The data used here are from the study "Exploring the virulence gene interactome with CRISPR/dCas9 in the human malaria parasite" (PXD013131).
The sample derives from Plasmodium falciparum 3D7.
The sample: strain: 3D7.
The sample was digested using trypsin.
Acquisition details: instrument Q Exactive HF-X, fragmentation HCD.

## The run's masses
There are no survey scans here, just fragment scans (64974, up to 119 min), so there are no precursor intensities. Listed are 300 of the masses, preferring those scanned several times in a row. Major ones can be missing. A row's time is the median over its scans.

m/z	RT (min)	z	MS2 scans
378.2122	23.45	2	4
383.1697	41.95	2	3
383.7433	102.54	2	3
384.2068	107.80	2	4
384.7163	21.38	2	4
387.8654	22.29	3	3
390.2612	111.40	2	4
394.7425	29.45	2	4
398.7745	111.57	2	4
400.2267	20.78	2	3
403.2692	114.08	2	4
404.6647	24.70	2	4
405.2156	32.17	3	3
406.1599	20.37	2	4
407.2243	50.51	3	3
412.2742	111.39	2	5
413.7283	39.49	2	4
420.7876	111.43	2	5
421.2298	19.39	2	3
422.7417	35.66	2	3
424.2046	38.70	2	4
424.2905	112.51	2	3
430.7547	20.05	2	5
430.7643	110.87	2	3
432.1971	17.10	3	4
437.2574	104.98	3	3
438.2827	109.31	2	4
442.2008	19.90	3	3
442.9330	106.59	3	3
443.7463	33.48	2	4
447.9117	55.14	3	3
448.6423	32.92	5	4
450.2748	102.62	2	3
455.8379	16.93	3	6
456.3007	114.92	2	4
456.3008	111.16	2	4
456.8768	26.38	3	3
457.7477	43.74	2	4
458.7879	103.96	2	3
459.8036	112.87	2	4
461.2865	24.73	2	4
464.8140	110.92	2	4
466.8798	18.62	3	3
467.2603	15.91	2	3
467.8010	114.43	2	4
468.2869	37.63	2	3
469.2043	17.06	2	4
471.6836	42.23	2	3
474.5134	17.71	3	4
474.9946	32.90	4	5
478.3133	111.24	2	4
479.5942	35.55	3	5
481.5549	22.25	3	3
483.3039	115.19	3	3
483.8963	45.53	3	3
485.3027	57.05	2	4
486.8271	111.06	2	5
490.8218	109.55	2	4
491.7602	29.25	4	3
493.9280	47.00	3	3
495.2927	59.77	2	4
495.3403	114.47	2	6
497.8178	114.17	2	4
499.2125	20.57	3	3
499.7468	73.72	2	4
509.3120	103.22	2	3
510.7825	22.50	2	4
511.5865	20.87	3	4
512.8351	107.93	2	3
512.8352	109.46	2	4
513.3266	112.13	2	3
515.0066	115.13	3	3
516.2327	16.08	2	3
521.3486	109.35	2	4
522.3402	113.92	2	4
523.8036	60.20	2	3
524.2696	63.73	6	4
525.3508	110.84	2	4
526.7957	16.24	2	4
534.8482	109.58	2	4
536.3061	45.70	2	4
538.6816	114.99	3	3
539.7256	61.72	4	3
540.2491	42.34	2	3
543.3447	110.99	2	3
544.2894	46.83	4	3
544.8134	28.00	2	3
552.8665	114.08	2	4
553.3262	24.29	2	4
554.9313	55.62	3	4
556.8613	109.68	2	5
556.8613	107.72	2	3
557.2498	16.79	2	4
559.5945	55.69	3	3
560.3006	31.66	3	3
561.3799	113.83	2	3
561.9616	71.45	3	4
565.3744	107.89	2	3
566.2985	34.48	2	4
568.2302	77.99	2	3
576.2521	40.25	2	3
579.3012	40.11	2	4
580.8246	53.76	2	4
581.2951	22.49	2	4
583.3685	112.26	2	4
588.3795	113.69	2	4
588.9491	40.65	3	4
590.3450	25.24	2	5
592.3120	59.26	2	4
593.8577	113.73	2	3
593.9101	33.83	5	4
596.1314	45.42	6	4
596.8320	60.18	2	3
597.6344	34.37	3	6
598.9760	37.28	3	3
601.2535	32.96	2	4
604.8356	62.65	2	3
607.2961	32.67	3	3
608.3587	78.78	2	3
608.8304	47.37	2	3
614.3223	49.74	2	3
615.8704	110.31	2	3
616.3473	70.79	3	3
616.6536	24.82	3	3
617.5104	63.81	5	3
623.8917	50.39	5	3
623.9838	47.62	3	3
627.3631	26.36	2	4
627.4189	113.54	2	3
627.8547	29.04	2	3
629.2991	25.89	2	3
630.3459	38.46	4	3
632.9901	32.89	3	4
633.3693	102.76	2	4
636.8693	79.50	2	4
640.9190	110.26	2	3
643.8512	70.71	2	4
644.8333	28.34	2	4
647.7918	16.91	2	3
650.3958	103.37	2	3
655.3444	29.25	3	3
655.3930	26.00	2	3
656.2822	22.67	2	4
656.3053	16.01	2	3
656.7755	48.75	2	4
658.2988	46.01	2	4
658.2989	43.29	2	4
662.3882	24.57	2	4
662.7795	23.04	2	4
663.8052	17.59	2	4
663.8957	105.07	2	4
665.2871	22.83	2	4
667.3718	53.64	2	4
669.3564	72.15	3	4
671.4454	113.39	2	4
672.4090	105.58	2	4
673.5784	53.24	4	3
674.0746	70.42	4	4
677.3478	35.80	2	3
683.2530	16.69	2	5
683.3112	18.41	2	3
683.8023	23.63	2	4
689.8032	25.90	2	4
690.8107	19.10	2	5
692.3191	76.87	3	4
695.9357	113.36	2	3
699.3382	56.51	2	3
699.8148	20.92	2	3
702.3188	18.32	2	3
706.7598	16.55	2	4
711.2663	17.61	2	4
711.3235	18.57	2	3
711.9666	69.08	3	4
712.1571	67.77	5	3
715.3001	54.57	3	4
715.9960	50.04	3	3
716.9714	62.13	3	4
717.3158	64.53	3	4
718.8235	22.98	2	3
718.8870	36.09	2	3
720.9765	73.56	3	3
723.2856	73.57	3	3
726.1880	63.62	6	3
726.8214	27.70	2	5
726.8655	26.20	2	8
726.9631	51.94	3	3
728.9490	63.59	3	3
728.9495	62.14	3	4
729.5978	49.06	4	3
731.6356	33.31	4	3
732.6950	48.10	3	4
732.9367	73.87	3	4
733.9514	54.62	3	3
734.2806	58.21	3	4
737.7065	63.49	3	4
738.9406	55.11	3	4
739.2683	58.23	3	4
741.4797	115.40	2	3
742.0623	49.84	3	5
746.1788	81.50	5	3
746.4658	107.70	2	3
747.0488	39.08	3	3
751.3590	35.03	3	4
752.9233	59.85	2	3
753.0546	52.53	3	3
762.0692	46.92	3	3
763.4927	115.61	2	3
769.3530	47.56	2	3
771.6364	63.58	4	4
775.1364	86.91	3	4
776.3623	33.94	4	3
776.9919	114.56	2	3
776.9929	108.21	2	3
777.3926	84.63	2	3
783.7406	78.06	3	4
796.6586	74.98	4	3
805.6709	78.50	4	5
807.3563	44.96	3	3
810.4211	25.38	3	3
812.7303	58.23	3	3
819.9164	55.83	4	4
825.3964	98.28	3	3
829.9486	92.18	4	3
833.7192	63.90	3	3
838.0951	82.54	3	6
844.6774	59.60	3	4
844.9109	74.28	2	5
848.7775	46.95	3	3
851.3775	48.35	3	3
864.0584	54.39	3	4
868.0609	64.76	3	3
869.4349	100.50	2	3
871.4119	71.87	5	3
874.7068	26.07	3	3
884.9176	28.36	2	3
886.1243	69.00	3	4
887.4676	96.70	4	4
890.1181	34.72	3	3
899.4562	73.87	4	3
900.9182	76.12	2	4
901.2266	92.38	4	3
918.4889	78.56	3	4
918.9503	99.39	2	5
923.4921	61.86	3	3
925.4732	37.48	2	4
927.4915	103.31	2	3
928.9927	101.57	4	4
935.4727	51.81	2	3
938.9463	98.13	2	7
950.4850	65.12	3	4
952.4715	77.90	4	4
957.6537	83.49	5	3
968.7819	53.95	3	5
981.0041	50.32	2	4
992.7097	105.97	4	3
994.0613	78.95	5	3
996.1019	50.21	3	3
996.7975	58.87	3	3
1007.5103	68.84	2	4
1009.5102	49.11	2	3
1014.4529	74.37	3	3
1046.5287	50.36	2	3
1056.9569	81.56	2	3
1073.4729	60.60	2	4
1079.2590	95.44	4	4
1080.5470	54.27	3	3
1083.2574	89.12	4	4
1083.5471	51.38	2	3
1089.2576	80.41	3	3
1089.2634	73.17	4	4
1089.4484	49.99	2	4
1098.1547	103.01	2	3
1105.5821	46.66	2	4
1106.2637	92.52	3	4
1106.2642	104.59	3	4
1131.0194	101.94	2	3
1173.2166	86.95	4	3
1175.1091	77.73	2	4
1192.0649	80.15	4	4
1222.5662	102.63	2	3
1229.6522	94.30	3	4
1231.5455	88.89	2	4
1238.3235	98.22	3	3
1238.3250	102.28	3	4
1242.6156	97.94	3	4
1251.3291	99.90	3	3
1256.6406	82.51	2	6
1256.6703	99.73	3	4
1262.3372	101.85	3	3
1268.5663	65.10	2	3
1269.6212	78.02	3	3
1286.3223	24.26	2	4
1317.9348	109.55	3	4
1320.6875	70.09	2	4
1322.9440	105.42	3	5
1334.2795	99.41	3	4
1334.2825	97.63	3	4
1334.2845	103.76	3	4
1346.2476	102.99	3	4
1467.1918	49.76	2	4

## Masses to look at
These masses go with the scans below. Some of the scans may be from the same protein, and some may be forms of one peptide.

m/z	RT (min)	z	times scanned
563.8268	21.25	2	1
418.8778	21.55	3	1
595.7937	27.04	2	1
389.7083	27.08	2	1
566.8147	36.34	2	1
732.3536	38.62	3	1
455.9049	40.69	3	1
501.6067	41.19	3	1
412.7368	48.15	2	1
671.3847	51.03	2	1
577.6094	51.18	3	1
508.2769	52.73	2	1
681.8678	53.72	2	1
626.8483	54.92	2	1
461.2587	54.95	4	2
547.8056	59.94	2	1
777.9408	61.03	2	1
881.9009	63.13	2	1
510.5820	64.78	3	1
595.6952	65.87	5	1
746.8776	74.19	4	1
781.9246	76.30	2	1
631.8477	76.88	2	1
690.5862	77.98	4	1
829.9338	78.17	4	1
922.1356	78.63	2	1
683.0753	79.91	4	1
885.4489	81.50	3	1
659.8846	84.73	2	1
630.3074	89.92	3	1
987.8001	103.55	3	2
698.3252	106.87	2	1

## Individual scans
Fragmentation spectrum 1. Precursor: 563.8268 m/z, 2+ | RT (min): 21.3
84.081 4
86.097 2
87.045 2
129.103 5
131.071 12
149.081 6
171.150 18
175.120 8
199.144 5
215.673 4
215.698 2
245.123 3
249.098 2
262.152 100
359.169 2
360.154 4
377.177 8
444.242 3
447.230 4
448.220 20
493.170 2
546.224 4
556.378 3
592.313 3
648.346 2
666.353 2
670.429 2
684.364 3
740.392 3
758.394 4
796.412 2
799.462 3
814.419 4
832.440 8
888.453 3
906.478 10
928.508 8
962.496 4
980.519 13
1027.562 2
Assignment: VVEENPKAIK
Chance of being right: 99%
Protein: Elongation factor 1-alpha (PF3D7_1357000, Q8I0P6)
Peaks accounted for: 84.081 (immonium K-NH3), 86.097 (immonium L/I), 129.103 (y1-H2O), 171.150 (a2), 199.144 (b2), 556.378 (y5), 670.429 (y6), 796.412 (b7), 799.462 (y7), 928.508 (y8), 980.519 (b9), 1027.562 (y9)

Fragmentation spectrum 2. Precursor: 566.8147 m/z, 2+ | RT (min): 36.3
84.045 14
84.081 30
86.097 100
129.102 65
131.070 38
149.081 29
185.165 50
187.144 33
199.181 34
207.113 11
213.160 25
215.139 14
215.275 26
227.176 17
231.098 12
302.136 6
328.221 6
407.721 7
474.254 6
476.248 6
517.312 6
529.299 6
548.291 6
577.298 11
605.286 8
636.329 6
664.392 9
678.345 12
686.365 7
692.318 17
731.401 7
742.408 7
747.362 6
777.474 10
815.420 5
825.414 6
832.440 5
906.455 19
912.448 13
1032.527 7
Assignment: ILTLSGSAENK
Chance of being right: 90%
Protein: RNA-binding protein, putative (PF3D7_0605100, C6KSP9)
Peaks accounted for: 84.045 (immonium E-H2O), 84.081 (immonium K-NH3), 86.097 (immonium L/I), 129.102 (y1-H2O), 199.181 (a2), 227.176 (b2), 328.221 (b3), 605.286 (y6), 692.318 (y7), 906.455 (y9)

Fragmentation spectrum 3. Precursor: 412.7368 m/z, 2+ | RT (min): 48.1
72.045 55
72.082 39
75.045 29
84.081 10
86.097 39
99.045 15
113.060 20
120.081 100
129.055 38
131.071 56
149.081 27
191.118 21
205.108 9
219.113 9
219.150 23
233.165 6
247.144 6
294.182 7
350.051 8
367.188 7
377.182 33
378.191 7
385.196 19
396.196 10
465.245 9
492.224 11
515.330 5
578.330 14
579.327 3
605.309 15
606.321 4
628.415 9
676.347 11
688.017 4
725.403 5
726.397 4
Assignment: VFLGNFK
Chance of being right: 98%
Protein: acetate--CoA ligase (PF3D7_0627800, C6KTB4)
Peaks accounted for: 72.082 (immonium V), 84.081 (immonium K-NH3), 86.097 (immonium L/I), 120.081 (immonium F), 219.150 (a2), 247.144 (b2), 294.182 (y2), 465.245 (y4), 578.330 (y5), 725.403 (y6)

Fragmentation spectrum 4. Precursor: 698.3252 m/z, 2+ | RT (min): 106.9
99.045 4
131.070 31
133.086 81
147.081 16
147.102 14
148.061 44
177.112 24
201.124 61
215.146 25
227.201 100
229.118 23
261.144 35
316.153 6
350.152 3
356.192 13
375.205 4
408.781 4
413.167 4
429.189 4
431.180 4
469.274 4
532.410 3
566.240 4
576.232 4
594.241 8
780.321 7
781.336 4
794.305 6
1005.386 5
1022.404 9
Assignment: DLSDYWNQLLE
Chance of being right: 99%
Protein: Phosphoethanolamine N-methyltransferase (PMT, Q8IDQ9)
Peaks accounted for: 148.061 (y1), 201.124 (a2), 229.118 (b2), 261.144 (y2), 316.153 (b3), 356.192 (int NQL), 413.167 (b4-H2O), 429.189 (int WNQ), 431.180 (b4), 469.274 (int NQLL), 576.232 (b5-H2O), 594.241 (b5), 780.321 (b6), 1005.386 (b8-NH3)

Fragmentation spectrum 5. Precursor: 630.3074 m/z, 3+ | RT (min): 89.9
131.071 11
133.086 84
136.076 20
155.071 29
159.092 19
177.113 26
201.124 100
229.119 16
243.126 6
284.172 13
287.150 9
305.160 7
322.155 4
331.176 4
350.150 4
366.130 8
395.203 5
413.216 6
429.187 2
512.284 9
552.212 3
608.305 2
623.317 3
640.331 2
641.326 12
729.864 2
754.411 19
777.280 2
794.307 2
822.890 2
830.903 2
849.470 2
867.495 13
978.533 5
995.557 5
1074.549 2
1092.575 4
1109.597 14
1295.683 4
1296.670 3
Against scan 4, the neutral mass is about 493.26 Da heavier. Shared peaks include scan 4's b2. Shifted by that mass: that scan's y1 to 641.326 (y5 here), y2 to 754.411 (y6 here).
Assignment: DLSDYWNQLLEVEHK
Chance of being right: 99%
Protein: Phosphoethanolamine N-methyltransferase (PMT, Q8IDQ9)
Peaks accounted for: 136.076 (immonium Y), 159.092 (immonium W), 201.124 (a2), 229.119 (b2), 284.172 (y2), 322.155 (int YW-CO), 350.150 (int YW), 366.130 (int SDY), 395.203 (y3-H2O), 413.216 (y3), 429.187 (int WNQ), 512.284 (y4), 552.212 (int SDYW), 623.317 (y5-H2O), 641.326 (y5), 754.411 (y6), 830.903 (y13++), 867.495 (y7), 978.533 (y8-NH3), 995.557 (y8), 1092.575 (y9-NH3), 1109.597 (y9), 1295.683 (y10)

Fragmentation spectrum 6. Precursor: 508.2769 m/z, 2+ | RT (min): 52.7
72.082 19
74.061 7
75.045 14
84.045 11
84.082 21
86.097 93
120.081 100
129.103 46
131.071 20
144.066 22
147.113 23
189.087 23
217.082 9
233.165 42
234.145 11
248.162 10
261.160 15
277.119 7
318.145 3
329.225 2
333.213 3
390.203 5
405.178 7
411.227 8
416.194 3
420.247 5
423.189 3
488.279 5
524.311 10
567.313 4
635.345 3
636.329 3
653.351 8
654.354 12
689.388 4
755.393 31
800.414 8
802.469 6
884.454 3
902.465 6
Assignment: LFTSFSVSK
Chance of being right: 99%
Protein: AP2 domain transcription factor, putative (PF3D7_1107800, Q8IIS4)
Peaks accounted for: 72.082 (immonium V), 74.061 (immonium T), 84.082 (immonium K-NH3), 86.097 (immonium L/I), 120.081 (immonium F), 129.103 (y1-H2O), 147.113 (y1), 189.087 (int TS), 233.165 (a2), 234.145 (y2), 261.160 (b2), 333.213 (y3), 420.247 (y4), 423.189 (int TSFS), 567.313 (y5), 636.329 (y6-H2O), 755.393 (y7), 884.454 (y8-H2O), 902.465 (y8)
Likely interfering peptide: DTFELYTK (2+), giving 217.082 (b2), 248.162 (y2), 411.227 (y3), 524.311 (y4), 653.351 (y5), 800.414 (y6)

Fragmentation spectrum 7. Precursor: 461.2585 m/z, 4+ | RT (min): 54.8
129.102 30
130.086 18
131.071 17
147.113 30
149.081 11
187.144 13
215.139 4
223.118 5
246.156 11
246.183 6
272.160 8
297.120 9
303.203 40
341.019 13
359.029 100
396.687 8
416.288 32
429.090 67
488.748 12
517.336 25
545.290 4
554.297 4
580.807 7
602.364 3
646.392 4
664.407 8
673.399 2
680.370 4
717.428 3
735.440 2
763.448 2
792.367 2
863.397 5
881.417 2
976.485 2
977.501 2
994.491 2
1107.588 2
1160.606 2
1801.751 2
Assignment: EGQTKEHALLAFTLGVK
Chance of being right: 99%
Protein: Elongation factor 1-alpha (PF3D7_1357000, Q8I0P6)
Peaks accounted for: 129.102 (y1-H2O), 130.086 (y1-NH3), 147.113 (y1), 187.144 (int TL-CO), 215.139 (int TL), 246.183 (y2), 272.160 (int TLG), 297.120 (b3-H2O), 303.203 (y3), 396.687 (b7-H2O++), 416.288 (y4), 488.748 (b9-H2O++), 517.336 (y5), 545.290 (b10-H2O++), 554.297 (b10++), 580.807 (b11-H2O++), 646.392 (y6-H2O), 664.407 (y6), 717.428 (y7-H2O), 735.440 (y7), 792.367 (b7-H2O), 863.397 (b8-H2O), 881.417 (b8), 976.485 (b9-H2O), 994.491 (b9), 1107.588 (b10), 1160.606 (b11-H2O)

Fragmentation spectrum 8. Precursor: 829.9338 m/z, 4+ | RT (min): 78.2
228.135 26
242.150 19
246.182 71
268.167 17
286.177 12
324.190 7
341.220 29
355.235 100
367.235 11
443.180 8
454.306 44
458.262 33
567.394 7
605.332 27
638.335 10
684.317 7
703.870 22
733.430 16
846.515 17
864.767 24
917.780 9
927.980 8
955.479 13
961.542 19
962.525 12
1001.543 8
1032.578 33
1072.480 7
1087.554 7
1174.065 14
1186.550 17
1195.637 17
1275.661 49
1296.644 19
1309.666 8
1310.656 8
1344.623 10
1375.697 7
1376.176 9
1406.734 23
Assignment: IIQVLGTPTEDQLKEMNPNYADIKFPDVK
Chance of being right: 99%
Protein: Glycogen synthase kinase 3 (PF3D7_0312400, O77344)
Peaks accounted for: 228.135 (int QV), 242.150 (int IQ), 246.182 (y2), 341.220 (int IQV), 355.235 (b3), 443.180 (int PTED), 454.306 (b4), 458.262 (y4), 567.394 (b5), 605.332 (y5), 703.870 (y12++), 733.430 (y6), 846.515 (y7), 864.767 (y22+++), 961.542 (y8), 1032.578 (y9), 1195.637 (y10), 1296.644 (y22++), 1309.666 (y11), 1375.697 (y24++), 1406.734 (y12)

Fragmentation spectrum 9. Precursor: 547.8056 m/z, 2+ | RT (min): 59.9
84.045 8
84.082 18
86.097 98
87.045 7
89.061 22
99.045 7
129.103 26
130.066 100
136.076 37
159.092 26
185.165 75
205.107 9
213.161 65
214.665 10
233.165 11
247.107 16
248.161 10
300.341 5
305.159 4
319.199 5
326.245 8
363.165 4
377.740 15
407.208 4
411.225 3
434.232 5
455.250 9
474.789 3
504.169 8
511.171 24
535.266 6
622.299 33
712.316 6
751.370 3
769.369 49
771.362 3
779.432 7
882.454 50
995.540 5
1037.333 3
Assignment: VLLFSQMTR
Chance of being right: 99%
Protein: Chromatin remodeling protein (PF3D7_1104200, Q8IIW0)
Peaks accounted for: 84.045 (immonium Q-NH3), 86.097 (immonium L/I), 185.165 (a2), 213.161 (b2), 326.245 (b3), 363.165 (int FSQ), 407.208 (y3), 535.266 (y4), 622.299 (y5), 769.369 (y6), 882.454 (y7), 995.540 (y8)

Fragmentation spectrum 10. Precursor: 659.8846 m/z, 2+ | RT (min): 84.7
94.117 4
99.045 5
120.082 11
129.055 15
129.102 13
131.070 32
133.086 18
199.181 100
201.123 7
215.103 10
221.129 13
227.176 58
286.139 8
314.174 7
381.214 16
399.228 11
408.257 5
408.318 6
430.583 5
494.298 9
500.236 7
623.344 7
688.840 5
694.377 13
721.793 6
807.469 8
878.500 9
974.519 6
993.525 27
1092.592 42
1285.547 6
Assignment: LIVDAIAELYAK
Chance of being right: 99%
Protein: Chromatin remodeling protein (PF3D7_1104200, Q8IIW0)
Peaks accounted for: 129.102 (y1-H2O), 199.181 (a2), 201.123 (y2-NH3), 215.103 (int VD), 227.176 (b2), 286.139 (int VDA), 314.174 (int IAE), 381.214 (y3), 494.298 (y4), 623.344 (y5), 694.377 (y6), 807.469 (y7), 878.500 (y8), 993.525 (y9), 1092.592 (y10)

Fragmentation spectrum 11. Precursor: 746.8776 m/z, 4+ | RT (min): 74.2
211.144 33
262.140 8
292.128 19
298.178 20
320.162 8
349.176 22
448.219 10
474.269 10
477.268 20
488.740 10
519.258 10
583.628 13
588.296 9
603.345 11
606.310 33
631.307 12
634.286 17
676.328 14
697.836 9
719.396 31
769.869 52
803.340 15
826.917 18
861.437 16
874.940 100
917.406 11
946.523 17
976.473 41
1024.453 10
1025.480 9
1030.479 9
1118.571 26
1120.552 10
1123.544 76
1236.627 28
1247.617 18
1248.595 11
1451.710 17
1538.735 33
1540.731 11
Assignment: VGYQADKVDFIPISGFEGDNLIEKSDK
Chance of being right: 99%
Protein: Elongation factor 1-alpha (PF3D7_1357000, Q8I0P6)
Peaks accounted for: 211.144 (int IP), 262.140 (y2), 292.128 (int YQ), 298.178 (int PIS), 320.162 (b3), 349.176 (y3), 448.219 (b4), 477.268 (y4), 488.740 (b9++), 519.258 (b5), 583.628 (y16+++), 588.296 (y5-H2O), 606.310 (y5), 631.307 (int PISGFE), 634.286 (b6), 697.836 (y12++), 719.396 (y6), 769.869 (y14++), 861.437 (b8), 874.940 (y16++), 946.523 (y8), 976.473 (b9), 1118.571 (y10), 1123.544 (b10), 1236.627 (b11), 1247.617 (y11), 1451.710 (y13), 1538.735 (y14)

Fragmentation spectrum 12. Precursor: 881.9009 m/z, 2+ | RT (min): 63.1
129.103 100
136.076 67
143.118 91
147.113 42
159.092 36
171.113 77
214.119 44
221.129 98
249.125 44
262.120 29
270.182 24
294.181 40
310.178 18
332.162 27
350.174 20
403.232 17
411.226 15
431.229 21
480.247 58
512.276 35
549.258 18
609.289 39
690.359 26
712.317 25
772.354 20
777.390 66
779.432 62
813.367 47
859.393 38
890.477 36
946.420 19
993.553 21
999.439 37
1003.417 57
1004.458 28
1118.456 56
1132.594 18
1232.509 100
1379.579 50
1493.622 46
Assignment: GIVNFNDGSSYEGEFK
Chance of being right: 99%
Protein: MORN repeat protein, putative (PF3D7_1461400, Q8IKL8)
Peaks accounted for: 129.103 (y1-H2O), 136.076 (immonium Y), 143.118 (a2), 147.113 (y1), 171.113 (b2), 214.119 (int VN), 262.120 (int NF), 270.182 (b3), 294.181 (y2), 480.247 (y4), 609.289 (y5), 772.354 (y6), 859.393 (y7), 946.420 (y8), 1232.509 (y11), 1379.579 (y12), 1493.622 (y13)
Likely interfering peptide: TFTVTEKPEVIDASELTPAVTTYK (3+), giving 249.125 (b2), 310.178 (y2), 350.174 (b3), 411.226 (y3), 512.276 (y4), 779.432 (y7), 1132.594 (b10)

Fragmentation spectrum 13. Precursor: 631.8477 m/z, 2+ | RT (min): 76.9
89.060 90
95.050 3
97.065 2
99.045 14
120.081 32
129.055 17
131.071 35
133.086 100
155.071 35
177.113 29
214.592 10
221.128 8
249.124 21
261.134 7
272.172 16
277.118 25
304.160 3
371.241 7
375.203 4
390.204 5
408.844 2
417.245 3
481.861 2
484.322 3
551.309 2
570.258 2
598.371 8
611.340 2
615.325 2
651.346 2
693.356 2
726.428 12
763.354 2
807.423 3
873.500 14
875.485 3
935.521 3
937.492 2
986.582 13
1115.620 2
Assignment: FELFQNIVPR
Chance of being right: 99%
Protein: Peptidyl-prolyl cis-trans isomerase (PF3D7_0804800, Q8I6S4)
Peaks accounted for: 120.081 (immonium F), 249.124 (a2), 272.172 (y2), 277.118 (b2), 371.241 (y3), 390.204 (b3), 484.322 (y4), 598.371 (y5), 726.428 (y6), 873.500 (y7), 986.582 (y8), 1115.620 (y9)

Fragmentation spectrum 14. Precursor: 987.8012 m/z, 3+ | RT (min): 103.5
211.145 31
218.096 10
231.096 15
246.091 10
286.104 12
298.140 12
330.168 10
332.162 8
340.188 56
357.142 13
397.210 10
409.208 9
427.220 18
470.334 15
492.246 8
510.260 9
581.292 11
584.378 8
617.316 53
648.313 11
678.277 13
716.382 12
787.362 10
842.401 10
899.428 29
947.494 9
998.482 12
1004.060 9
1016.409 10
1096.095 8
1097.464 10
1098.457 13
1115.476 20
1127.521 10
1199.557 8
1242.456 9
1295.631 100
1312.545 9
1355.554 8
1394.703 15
Assignment: NMITGTSQADVALLVVPAEVGGFEGAFSK with an iron(III) ion in place of three protons (+52.911 Da) (unlocalised)
Chance of being right: 40%
Other contenders: none of these (confidence 60%)
Protein: Elongation factor 1-alpha (PF3D7_1357000, Q8I0P6), if the peptide is right
Peaks accounted for: 218.096 (a2), 246.091 (b2), 298.140 (int PAE), 397.210 (int VPAE), 492.246 (y5-NH3), 648.313 (y13++), 842.401 (y8), 899.428 (y9), 998.482 (y10), 1127.521 (y11), 1242.456 (b12), 1295.631 (y13), 1355.554 (b13), 1394.703 (y14)

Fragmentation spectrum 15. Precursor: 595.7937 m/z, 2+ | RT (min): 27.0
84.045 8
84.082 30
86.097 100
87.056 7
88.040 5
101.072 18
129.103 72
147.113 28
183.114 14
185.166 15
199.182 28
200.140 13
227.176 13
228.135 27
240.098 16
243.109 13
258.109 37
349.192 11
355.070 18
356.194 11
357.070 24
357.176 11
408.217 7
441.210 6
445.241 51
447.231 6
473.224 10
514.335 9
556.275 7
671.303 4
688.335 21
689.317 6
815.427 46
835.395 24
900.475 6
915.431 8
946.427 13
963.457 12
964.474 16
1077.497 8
Assignment: INQFNEPNSK
Chance of being right: 99%
Protein: Chromatin remodeling protein (PF3D7_1104200, Q8IIW0)
Peaks accounted for: 84.045 (immonium E-H2O), 84.082 (immonium K-NH3), 86.097 (immonium L/I), 87.056 (immonium N), 101.072 (immonium Q), 129.103 (y1-H2O), 147.113 (y1), 200.140 (a2), 228.135 (b2), 243.109 (int NQ), 356.194 (b3), 445.241 (y4), 473.224 (y8-H2O++), 556.275 (y5-H2O), 671.303 (y6-NH3), 835.395 (y7), 946.427 (y8-NH3), 963.457 (y8), 1077.497 (y9)

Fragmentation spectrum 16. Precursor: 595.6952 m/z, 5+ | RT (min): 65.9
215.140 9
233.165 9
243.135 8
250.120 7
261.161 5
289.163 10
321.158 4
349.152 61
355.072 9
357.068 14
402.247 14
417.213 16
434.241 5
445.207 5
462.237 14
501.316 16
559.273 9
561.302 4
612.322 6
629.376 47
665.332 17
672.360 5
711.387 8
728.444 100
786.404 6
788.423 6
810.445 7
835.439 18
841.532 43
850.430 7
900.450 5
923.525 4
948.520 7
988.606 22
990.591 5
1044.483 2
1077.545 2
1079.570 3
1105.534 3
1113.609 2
Assignment: SKDLDINNVNYEEEMEKIVVQEAHK
Chance of being right: 90%
Protein: Rhoptry neck protein 3 (PF3D7_1252100, Q8I4R5)
Peaks accounted for: 559.273 (b5), 612.322 (y5), 672.360 (b6), 711.387 (y6), 786.404 (b7), 810.445 (y7), 900.450 (b8), 923.525 (y8)
Likely interfering peptide: SNFIVQVLNR (2+), giving 289.163 (y2), 349.152 (b3), 402.247 (y3), 462.237 (b4), 501.316 (y4), 629.376 (y5), 728.444 (y6), 841.532 (y7), 988.606 (y8)

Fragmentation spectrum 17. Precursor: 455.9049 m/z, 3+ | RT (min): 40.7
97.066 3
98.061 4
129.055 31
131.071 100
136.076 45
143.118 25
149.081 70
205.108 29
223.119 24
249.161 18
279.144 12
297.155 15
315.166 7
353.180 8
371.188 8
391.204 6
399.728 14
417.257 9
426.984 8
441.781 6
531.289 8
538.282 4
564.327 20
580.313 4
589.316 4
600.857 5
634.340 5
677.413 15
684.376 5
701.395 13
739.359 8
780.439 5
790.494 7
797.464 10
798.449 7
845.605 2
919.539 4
Assignment: STEEELLFNKR
Chance of being right: 90%
Protein: Protein DOP1 homolog PFC0245c (PFC0245c, O97239)
Peaks accounted for: 417.257 (y3), 564.327 (y4), 580.313 (y9-H2O++), 589.316 (y9++), 677.413 (y5), 790.494 (y6), 919.539 (y7)

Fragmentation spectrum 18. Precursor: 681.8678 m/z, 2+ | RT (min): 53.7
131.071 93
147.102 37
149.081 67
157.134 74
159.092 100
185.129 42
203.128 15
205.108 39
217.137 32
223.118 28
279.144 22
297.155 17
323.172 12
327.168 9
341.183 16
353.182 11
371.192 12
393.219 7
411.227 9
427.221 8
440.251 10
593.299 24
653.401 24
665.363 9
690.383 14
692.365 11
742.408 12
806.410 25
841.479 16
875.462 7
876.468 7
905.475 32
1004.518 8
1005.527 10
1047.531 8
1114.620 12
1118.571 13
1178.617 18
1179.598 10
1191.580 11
Assignment: AISSVVNVAEM(ox)VK
Chance of being right: 99%
Protein: DNA/RNA-binding protein ALBA2 (ALBA2, Q8IDN4)
Peaks accounted for: 157.134 (a2), 185.129 (b2), 341.183 (b4-H2O), 393.219 (y3), 440.251 (b5-H2O), 593.299 (y5), 692.365 (y6), 742.408 (y7-CH4SO), 806.410 (y7), 841.479 (b9), 905.475 (y8), 1114.620 (y11-CH4SO), 1178.617 (y11)

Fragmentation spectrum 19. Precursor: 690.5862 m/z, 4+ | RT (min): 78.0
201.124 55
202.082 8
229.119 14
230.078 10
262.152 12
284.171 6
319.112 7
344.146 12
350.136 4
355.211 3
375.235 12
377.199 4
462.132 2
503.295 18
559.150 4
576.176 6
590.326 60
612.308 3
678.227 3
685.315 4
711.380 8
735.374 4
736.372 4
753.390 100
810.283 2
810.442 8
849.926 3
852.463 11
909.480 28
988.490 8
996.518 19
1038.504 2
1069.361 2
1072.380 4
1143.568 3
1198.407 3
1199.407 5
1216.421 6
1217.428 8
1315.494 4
Relative to scan 16, the neutral mass is about 215.12 Da lighter. Shared peaks include scan 16's y5, y6 and y7. Moved by the same mass: that scan's b5 to 344.146 (b3 here), b8 to 685.315 (b6 here).
Assignment: DLDINNVNYEEEMEKIVVQEAHK
Chance of being right: 90%
Protein: Rhoptry neck protein 3 (PF3D7_1252100, Q8I4R5)
Peaks accounted for: 201.124 (a2), 229.119 (b2), 284.171 (y2), 344.146 (b3), 355.211 (y3), 612.308 (y5), 685.315 (b6), 711.380 (y6), 810.442 (y7), 849.926 (y14++), 988.490 (y16++)

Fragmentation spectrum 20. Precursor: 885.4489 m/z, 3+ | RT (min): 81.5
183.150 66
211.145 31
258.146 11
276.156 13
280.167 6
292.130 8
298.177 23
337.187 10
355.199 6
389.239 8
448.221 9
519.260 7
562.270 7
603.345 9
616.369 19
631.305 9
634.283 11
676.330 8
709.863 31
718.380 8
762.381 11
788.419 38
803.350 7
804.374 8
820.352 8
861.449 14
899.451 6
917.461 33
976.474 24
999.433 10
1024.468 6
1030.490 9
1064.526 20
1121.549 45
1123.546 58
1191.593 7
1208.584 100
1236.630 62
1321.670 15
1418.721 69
Against scan 11, the neutral mass is about 330.16 Da lighter. The peaks in common include that scan's b4, b5, b6, b8, b9, b10 and b11. Shifted by that mass: that scan's y5 to 276.156 (y2 here), y6 to 389.239 (y3 here), y8 to 616.369 (y5 here), y10 to 788.419 (y7 here), y11 to 917.461 (y8 here).
Assignment: VGYQADKVDFIPISGFEGDNLIEK
Chance of being right: 99%
Protein: Elongation factor 1-alpha (PF3D7_1357000, Q8I0P6)
Peaks accounted for: 183.150 (int IP-CO), 211.145 (int IP), 258.146 (y2-H2O), 276.156 (y2), 280.167 (int PIS-H2O), 292.130 (int YQ), 298.177 (int PIS), 355.199 (int PISG), 389.239 (y3), 448.221 (b4), 519.260 (b5), 616.369 (y5), 634.283 (b6), 709.863 (y13++), 762.381 (b7), 788.419 (y7), 861.449 (b8), 899.451 (y8-H2O), 917.461 (y8), 976.474 (b9), 1064.526 (y9), 1121.549 (y10), 1123.546 (b10), 1208.584 (y11), 1236.630 (b11), 1321.670 (y12), 1418.721 (y13)

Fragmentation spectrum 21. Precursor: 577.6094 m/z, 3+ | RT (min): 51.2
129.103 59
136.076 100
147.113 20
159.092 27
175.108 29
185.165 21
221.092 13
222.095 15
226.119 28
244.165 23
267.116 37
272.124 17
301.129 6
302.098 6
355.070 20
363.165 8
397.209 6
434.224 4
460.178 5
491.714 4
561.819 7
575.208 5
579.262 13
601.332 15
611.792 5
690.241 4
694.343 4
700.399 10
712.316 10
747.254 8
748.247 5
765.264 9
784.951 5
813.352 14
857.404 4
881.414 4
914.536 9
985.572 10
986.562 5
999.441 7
Assignment: MYTIVEHVM(ox)VDSYK
Chance of being right: 90%
Protein: 60S ribosomal protein L31 (PF3D7_0503800, Q8I463)
Peaks accounted for: 129.103 (y1-H2O), 136.076 (immonium Y), 147.113 (y1), 267.116 (a2), 397.209 (y3), 611.792 (y10++), 694.343 (y6-CH4SO), 857.404 (y7)
Likely interfering peptide: YGLIYHATLVGQTAPK (3+), giving 221.092 (b2), 244.165 (y2), 601.332 (y6), 700.399 (y7), 914.536 (y9), 985.572 (y10)

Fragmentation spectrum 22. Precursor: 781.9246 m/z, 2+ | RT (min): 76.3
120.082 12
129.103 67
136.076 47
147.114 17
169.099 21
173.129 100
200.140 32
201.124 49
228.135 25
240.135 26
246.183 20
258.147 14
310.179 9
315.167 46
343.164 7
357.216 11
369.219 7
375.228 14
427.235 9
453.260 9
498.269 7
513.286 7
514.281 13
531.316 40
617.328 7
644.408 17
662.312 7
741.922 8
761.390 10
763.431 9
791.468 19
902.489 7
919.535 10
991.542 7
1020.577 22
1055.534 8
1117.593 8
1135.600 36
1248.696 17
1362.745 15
Assignment: SLNLDTQFLGVEKV
Chance of being right: 99%
Protein: 60S ribosomal protein L5, putative (PF3D7_1424100, Q8ILL3)
Peaks accounted for: 120.082 (immonium F), 173.129 (a2), 200.140 (int LN-CO), 201.124 (b2), 228.135 (int LN), 240.135 (int EK-H2O), 246.183 (y2), 258.147 (int EK), 315.167 (b3), 343.164 (int NLD), 357.216 (y3-H2O), 375.228 (y3), 514.281 (y5-NH3), 531.316 (y5), 644.408 (y6), 791.468 (y7), 902.489 (y8-NH3), 919.535 (y8), 1020.577 (y9), 1117.593 (y10-H2O), 1135.600 (y10), 1248.696 (y11), 1362.745 (y12)

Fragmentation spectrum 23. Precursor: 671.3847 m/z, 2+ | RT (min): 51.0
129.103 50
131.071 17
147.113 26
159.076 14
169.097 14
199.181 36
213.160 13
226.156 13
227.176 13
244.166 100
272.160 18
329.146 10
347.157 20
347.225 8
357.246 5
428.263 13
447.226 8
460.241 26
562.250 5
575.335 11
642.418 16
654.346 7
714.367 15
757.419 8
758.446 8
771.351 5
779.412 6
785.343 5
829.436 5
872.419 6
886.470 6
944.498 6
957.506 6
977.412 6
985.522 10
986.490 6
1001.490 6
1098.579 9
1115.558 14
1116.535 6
Assignment: TGLIKEDDLIPK
Chance of being right: 99%
Protein: Rhoptry neck protein 3 (PF3D7_1252100, Q8I4R5)
Peaks accounted for: 129.103 (y1-H2O), 147.113 (y1), 159.076 (b2), 226.156 (y2-H2O), 244.166 (y2), 272.160 (b3), 357.246 (y3), 757.419 (b7), 829.436 (y7), 872.419 (b8), 985.522 (b9)

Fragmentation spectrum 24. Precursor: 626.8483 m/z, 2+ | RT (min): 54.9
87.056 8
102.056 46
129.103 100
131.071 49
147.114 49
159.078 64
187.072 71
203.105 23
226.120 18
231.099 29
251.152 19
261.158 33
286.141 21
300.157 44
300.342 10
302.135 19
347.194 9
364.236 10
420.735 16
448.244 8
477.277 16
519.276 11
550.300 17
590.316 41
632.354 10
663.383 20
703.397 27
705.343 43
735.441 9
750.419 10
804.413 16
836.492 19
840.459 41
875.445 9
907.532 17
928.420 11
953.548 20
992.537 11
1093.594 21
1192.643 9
Assignment: DAILHLSLENK
Chance of being right: 99%
Protein: Phosphoethanolamine N-methyltransferase (PMT, Q8IDQ9)
Peaks accounted for: 87.056 (immonium N), 102.056 (immonium E), 129.103 (y1-H2O), 147.114 (y1), 159.078 (a2), 187.072 (b2), 251.152 (int LH), 261.158 (y2), 300.157 (b3), 364.236 (int ILH), 420.735 (y7++), 477.277 (y8++), 550.300 (b5), 590.316 (y5), 663.383 (b6), 703.397 (y6), 750.419 (b7), 840.459 (y7), 953.548 (y8), 992.537 (b9)

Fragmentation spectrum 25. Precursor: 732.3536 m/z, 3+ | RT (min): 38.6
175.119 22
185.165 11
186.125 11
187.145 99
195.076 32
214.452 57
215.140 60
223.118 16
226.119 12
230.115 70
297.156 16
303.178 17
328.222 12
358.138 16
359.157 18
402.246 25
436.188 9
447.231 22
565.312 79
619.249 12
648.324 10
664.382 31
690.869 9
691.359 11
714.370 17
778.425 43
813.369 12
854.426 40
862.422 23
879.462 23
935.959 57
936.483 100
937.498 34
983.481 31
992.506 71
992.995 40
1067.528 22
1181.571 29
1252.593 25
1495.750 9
Assignment: TQENNIDKANMGTNVYVQR
Chance of being right: 99%
Protein: Photosensitized INA-labeled protein PHIL1 (PF3D7_0109000, Q8I253)
Peaks accounted for: 175.119 (y1), 230.115 (b2), 303.178 (y2), 358.138 (int ENN), 359.157 (b3), 402.246 (y3), 565.312 (y4), 664.382 (y5), 690.869 (y12++), 778.425 (y6), 879.462 (y7), 936.483 (y8), 983.481 (y17++), 1067.528 (y9), 1181.571 (y10), 1252.593 (y11), 1495.750 (y13)

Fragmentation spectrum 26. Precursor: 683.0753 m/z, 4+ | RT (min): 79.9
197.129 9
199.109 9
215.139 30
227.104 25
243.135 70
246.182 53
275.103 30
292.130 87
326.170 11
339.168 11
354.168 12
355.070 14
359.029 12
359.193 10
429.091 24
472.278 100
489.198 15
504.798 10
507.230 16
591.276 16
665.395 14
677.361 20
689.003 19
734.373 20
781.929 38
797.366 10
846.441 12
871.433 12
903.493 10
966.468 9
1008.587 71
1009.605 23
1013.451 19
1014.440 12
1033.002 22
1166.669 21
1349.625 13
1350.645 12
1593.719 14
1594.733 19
Assignment: YQIEMPEFDKVVESYHFDPEVK
Chance of being right: 90%
Protein: Uncharacterized protein (PF3D7_1105800, Q8IIU5)
Peaks accounted for: 246.182 (y2), 275.103 (b2-NH3), 292.130 (b2), 326.170 (int PEV), 472.278 (y4), 489.198 (int PEFD), 689.003 (y17+++), 734.373 (y6), 871.433 (y7), 1033.002 (y17++)

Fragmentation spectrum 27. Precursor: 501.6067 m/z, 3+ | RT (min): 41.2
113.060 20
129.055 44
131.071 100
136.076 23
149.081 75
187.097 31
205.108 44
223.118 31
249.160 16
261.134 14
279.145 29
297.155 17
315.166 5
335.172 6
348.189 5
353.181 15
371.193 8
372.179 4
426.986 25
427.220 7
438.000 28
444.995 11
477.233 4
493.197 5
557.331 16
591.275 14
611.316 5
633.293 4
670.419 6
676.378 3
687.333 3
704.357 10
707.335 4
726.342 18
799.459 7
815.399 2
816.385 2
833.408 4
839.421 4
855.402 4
Assignment: KILSDIELNENSK
Chance of being right: 90%
Protein: Phosphoethanolamine N-methyltransferase (PMT, Q8IDQ9)
Peaks accounted for: 348.189 (y3), 477.233 (y4), 557.331 (b5), 591.275 (y5), 670.419 (b6), 687.333 (y6-NH3), 704.357 (y6), 799.459 (b7), 815.399 (y7-H2O), 816.385 (y7-NH3), 833.408 (y7)

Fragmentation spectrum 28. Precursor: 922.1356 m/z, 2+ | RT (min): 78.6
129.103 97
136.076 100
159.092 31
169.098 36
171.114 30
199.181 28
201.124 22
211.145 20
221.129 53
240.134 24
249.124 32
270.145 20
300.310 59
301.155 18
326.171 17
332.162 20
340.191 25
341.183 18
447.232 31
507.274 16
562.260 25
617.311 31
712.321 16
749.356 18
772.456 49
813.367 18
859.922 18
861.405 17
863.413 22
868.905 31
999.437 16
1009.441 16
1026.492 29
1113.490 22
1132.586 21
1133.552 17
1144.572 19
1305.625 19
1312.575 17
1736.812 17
Assignment: none found

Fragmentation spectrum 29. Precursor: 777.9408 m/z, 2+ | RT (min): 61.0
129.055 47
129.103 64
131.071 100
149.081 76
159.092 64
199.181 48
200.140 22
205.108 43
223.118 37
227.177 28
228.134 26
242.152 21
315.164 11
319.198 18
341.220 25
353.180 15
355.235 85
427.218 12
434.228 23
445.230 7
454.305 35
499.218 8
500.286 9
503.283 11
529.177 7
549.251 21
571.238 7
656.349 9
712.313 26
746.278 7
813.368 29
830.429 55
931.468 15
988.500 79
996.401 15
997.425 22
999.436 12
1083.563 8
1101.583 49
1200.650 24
Assignment: IIQVLGTPTEDQLK
Chance of being right: 99%
Protein: Glycogen synthase kinase 3 (PF3D7_0312400, O77344)
Peaks accounted for: 129.103 (y1-H2O), 199.181 (a2), 227.177 (b2), 341.220 (int IQV), 355.235 (b3), 454.305 (b4), 503.283 (y4), 571.238 (int PTEDQ), 656.349 (y12-NH3++), 830.429 (y7), 931.468 (y8), 988.500 (y9), 1083.563 (y10-H2O), 1101.583 (y10), 1200.650 (y11)

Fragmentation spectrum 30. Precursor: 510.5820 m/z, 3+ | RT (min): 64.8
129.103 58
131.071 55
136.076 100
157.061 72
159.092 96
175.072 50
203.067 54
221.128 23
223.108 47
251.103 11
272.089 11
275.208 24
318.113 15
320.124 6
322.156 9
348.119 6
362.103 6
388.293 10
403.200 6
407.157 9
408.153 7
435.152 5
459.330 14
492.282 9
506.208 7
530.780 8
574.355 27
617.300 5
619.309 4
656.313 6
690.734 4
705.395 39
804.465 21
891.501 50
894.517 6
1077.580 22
Assignment: SDSYWSVMDALKK
Chance of being right: 99%
Protein: Rhoptry neck protein 3 (PF3D7_1252100, Q8I4R5)
Peaks accounted for: 129.103 (y1-H2O), 136.076 (immonium Y), 159.092 (immonium W), 175.072 (a2), 203.067 (b2), 223.108 (int SY-CO), 251.103 (int SY), 272.089 (b3-H2O), 275.208 (y2), 318.113 (int MDA), 388.293 (y3), 435.152 (b4-H2O), 459.330 (y4), 530.780 (y9-NH3++), 574.355 (y5), 705.395 (y6), 804.465 (y7), 891.501 (y8), 1077.580 (y9)

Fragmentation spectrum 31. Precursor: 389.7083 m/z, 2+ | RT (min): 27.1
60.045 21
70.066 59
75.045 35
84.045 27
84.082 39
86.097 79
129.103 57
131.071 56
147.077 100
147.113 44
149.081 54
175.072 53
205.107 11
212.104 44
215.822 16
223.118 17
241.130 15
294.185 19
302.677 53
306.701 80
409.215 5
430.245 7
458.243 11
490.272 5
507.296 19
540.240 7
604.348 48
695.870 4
Assignment: SSPNVFK
Chance of being right: 60%
Other contenders: none of these (confidence 40%)
Protein: Photosensitized INA-labeled protein PHIL1 (PF3D7_0109000, Q8I253), if the peptide is right
Peaks accounted for: 60.045 (a1), 70.066 (immonium P), 84.082 (immonium K-NH3), 129.103 (y1-H2O), 147.077 (a2), 147.113 (y1), 175.072 (b2), 212.104 (int PN), 294.185 (y2), 302.677 (y5++), 458.243 (int PNVF), 490.272 (y4-NH3), 507.296 (y4), 604.348 (y5)

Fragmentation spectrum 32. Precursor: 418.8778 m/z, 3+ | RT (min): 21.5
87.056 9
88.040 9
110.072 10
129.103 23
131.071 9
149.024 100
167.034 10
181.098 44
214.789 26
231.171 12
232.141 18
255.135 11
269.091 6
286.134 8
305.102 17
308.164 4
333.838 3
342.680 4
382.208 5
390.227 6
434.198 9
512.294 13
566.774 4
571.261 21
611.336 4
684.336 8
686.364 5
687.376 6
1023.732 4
Assignment: NGTGQIIHSDGR
Chance of being right: 90%
Protein: MORN repeat protein, putative (PF3D7_1461400, Q8IKL8)
Peaks accounted for: 87.056 (a1), 88.040 (immonium D), 110.072 (immonium H), 232.141 (y2), 286.134 (y5++), 342.680 (y6++), 434.198 (y4), 571.261 (y5), 684.336 (y6)

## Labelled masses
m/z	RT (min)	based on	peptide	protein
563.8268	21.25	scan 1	VVEENPKAIK	Elongation factor 1-alpha (Q8I0P6)
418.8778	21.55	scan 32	NGTGQIIHSDGR	MORN repeat protein, putative (Q8IKL8)
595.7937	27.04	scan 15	INQFNEPNSK	Chromatin remodeling protein (Q8IIW0)
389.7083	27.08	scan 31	SSPNVFK (uncertain)	Photosensitized INA-labeled protein PHIL1 (Q8I253), if the peptide is right
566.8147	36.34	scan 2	ILTLSGSAENK	RNA-binding protein, putative (C6KSP9)
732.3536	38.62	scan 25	TQENNIDKANMGTNVYVQR	Photosensitized INA-labeled protein PHIL1 (Q8I253)
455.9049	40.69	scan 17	STEEELLFNKR	PFC0245c
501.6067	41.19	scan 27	KILSDIELNENSK	PMT
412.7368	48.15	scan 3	VFLGNFK	acetate--CoA ligase (C6KTB4)
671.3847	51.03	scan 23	TGLIKEDDLIPK	Rhoptry neck protein 3 (Q8I4R5)
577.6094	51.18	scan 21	MYTIVEHVM(ox)VDSYK	60S ribosomal protein L31 (Q8I463)
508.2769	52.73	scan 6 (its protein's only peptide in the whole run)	LFTSFSVSK	AP2 domain transcription factor, putative (Q8IIS4) (rests on one peptide)
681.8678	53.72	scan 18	AISSVVNVAEM(ox)VK	ALBA2
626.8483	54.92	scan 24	DAILHLSLENK	PMT
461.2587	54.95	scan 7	EGQTKEHALLAFTLGVK	Elongation factor 1-alpha (Q8I0P6)
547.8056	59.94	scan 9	VLLFSQMTR	Chromatin remodeling protein (Q8IIW0)
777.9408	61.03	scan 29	IIQVLGTPTEDQLK	Glycogen synthase kinase 3 (O77344)
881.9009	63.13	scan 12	GIVNFNDGSSYEGEFK	MORN repeat protein, putative (Q8IKL8)
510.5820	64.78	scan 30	SDSYWSVMDALKK	Rhoptry neck protein 3 (Q8I4R5)
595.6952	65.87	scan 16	SKDLDINNVNYEEEMEKIVVQEAHK	Rhoptry neck protein 3 (Q8I4R5)
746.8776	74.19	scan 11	VGYQADKVDFIPISGFEGDNLIEKSDK	Elongation factor 1-alpha (Q8I0P6)
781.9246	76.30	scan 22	SLNLDTQFLGVEKV	60S ribosomal protein L5, putative (Q8ILL3)
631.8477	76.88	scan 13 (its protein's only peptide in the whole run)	FELFQNIVPR	Peptidyl-prolyl cis-trans isomerase (Q8I6S4) (rests on one peptide)
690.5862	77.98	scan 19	DLDINNVNYEEEMEKIVVQEAHK	Rhoptry neck protein 3 (Q8I4R5)
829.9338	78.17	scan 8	IIQVLGTPTEDQLKEMNPNYADIKFPDVK	Glycogen synthase kinase 3 (O77344)
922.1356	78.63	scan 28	unassigned	-
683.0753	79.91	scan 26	YQIEMPEFDKVVESYHFDPEVK	Uncharacterized protein (Q8IIU5)
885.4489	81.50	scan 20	VGYQADKVDFIPISGFEGDNLIEK	Elongation factor 1-alpha (Q8I0P6)
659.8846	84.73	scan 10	LIVDAIAELYAK	Chromatin remodeling protein (Q8IIW0)
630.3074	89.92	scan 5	DLSDYWNQLLEVEHK	PMT
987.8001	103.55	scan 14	NMITGTSQADVALLVVPAEVGGFEGAFSK and an iron(III) ion in place of three protons (+52.911 Da), position not fixed by the fragments (only a guess)	Elongation factor 1-alpha (Q8I0P6), if the peptide is right
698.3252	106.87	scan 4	DLSDYWNQLLE	PMT

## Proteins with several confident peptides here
- Scans 1, 7, 11 and 20: 4 peptides of Elongation factor 1-alpha (PF3D7_1357000, Q8I0P6). These scans cover residues 130-146, 179-205 and 372-381 of its 443 residues. Scan 14 may belong here too.
- Scans 4, 5, 24 and 27: 4 peptides of Phosphoethanolamine N-methyltransferase (PMT, Q8IDQ9). These scans cover residues 46-58, 128-138 and 205-219 of its 266 residues.
- Scans 8 and 29: 2 peptides of Glycogen synthase kinase 3 (PF3D7_0312400, O77344). These scans cover residues 282-310 of its 440 residues.
- Scans 9, 10 and 15: 3 peptides of Chromatin remodeling protein (PF3D7_1104200, Q8IIW0). These scans cover residues 645-653, 685-694 and 1401-1412 of its 1426 residues.
- Scans 12 and 32: 2 peptides of MORN repeat protein, putative (PF3D7_1461400, Q8IKL8). These scans cover residues 63-78 and 224-235 of its 322 residues.
- Scans 16, 19, 23 and 30: 4 peptides of Rhoptry neck protein 3 (PF3D7_1252100, Q8I4R5). These scans cover residues 185-197, 664-688 and 1648-1659 of its 2215 residues.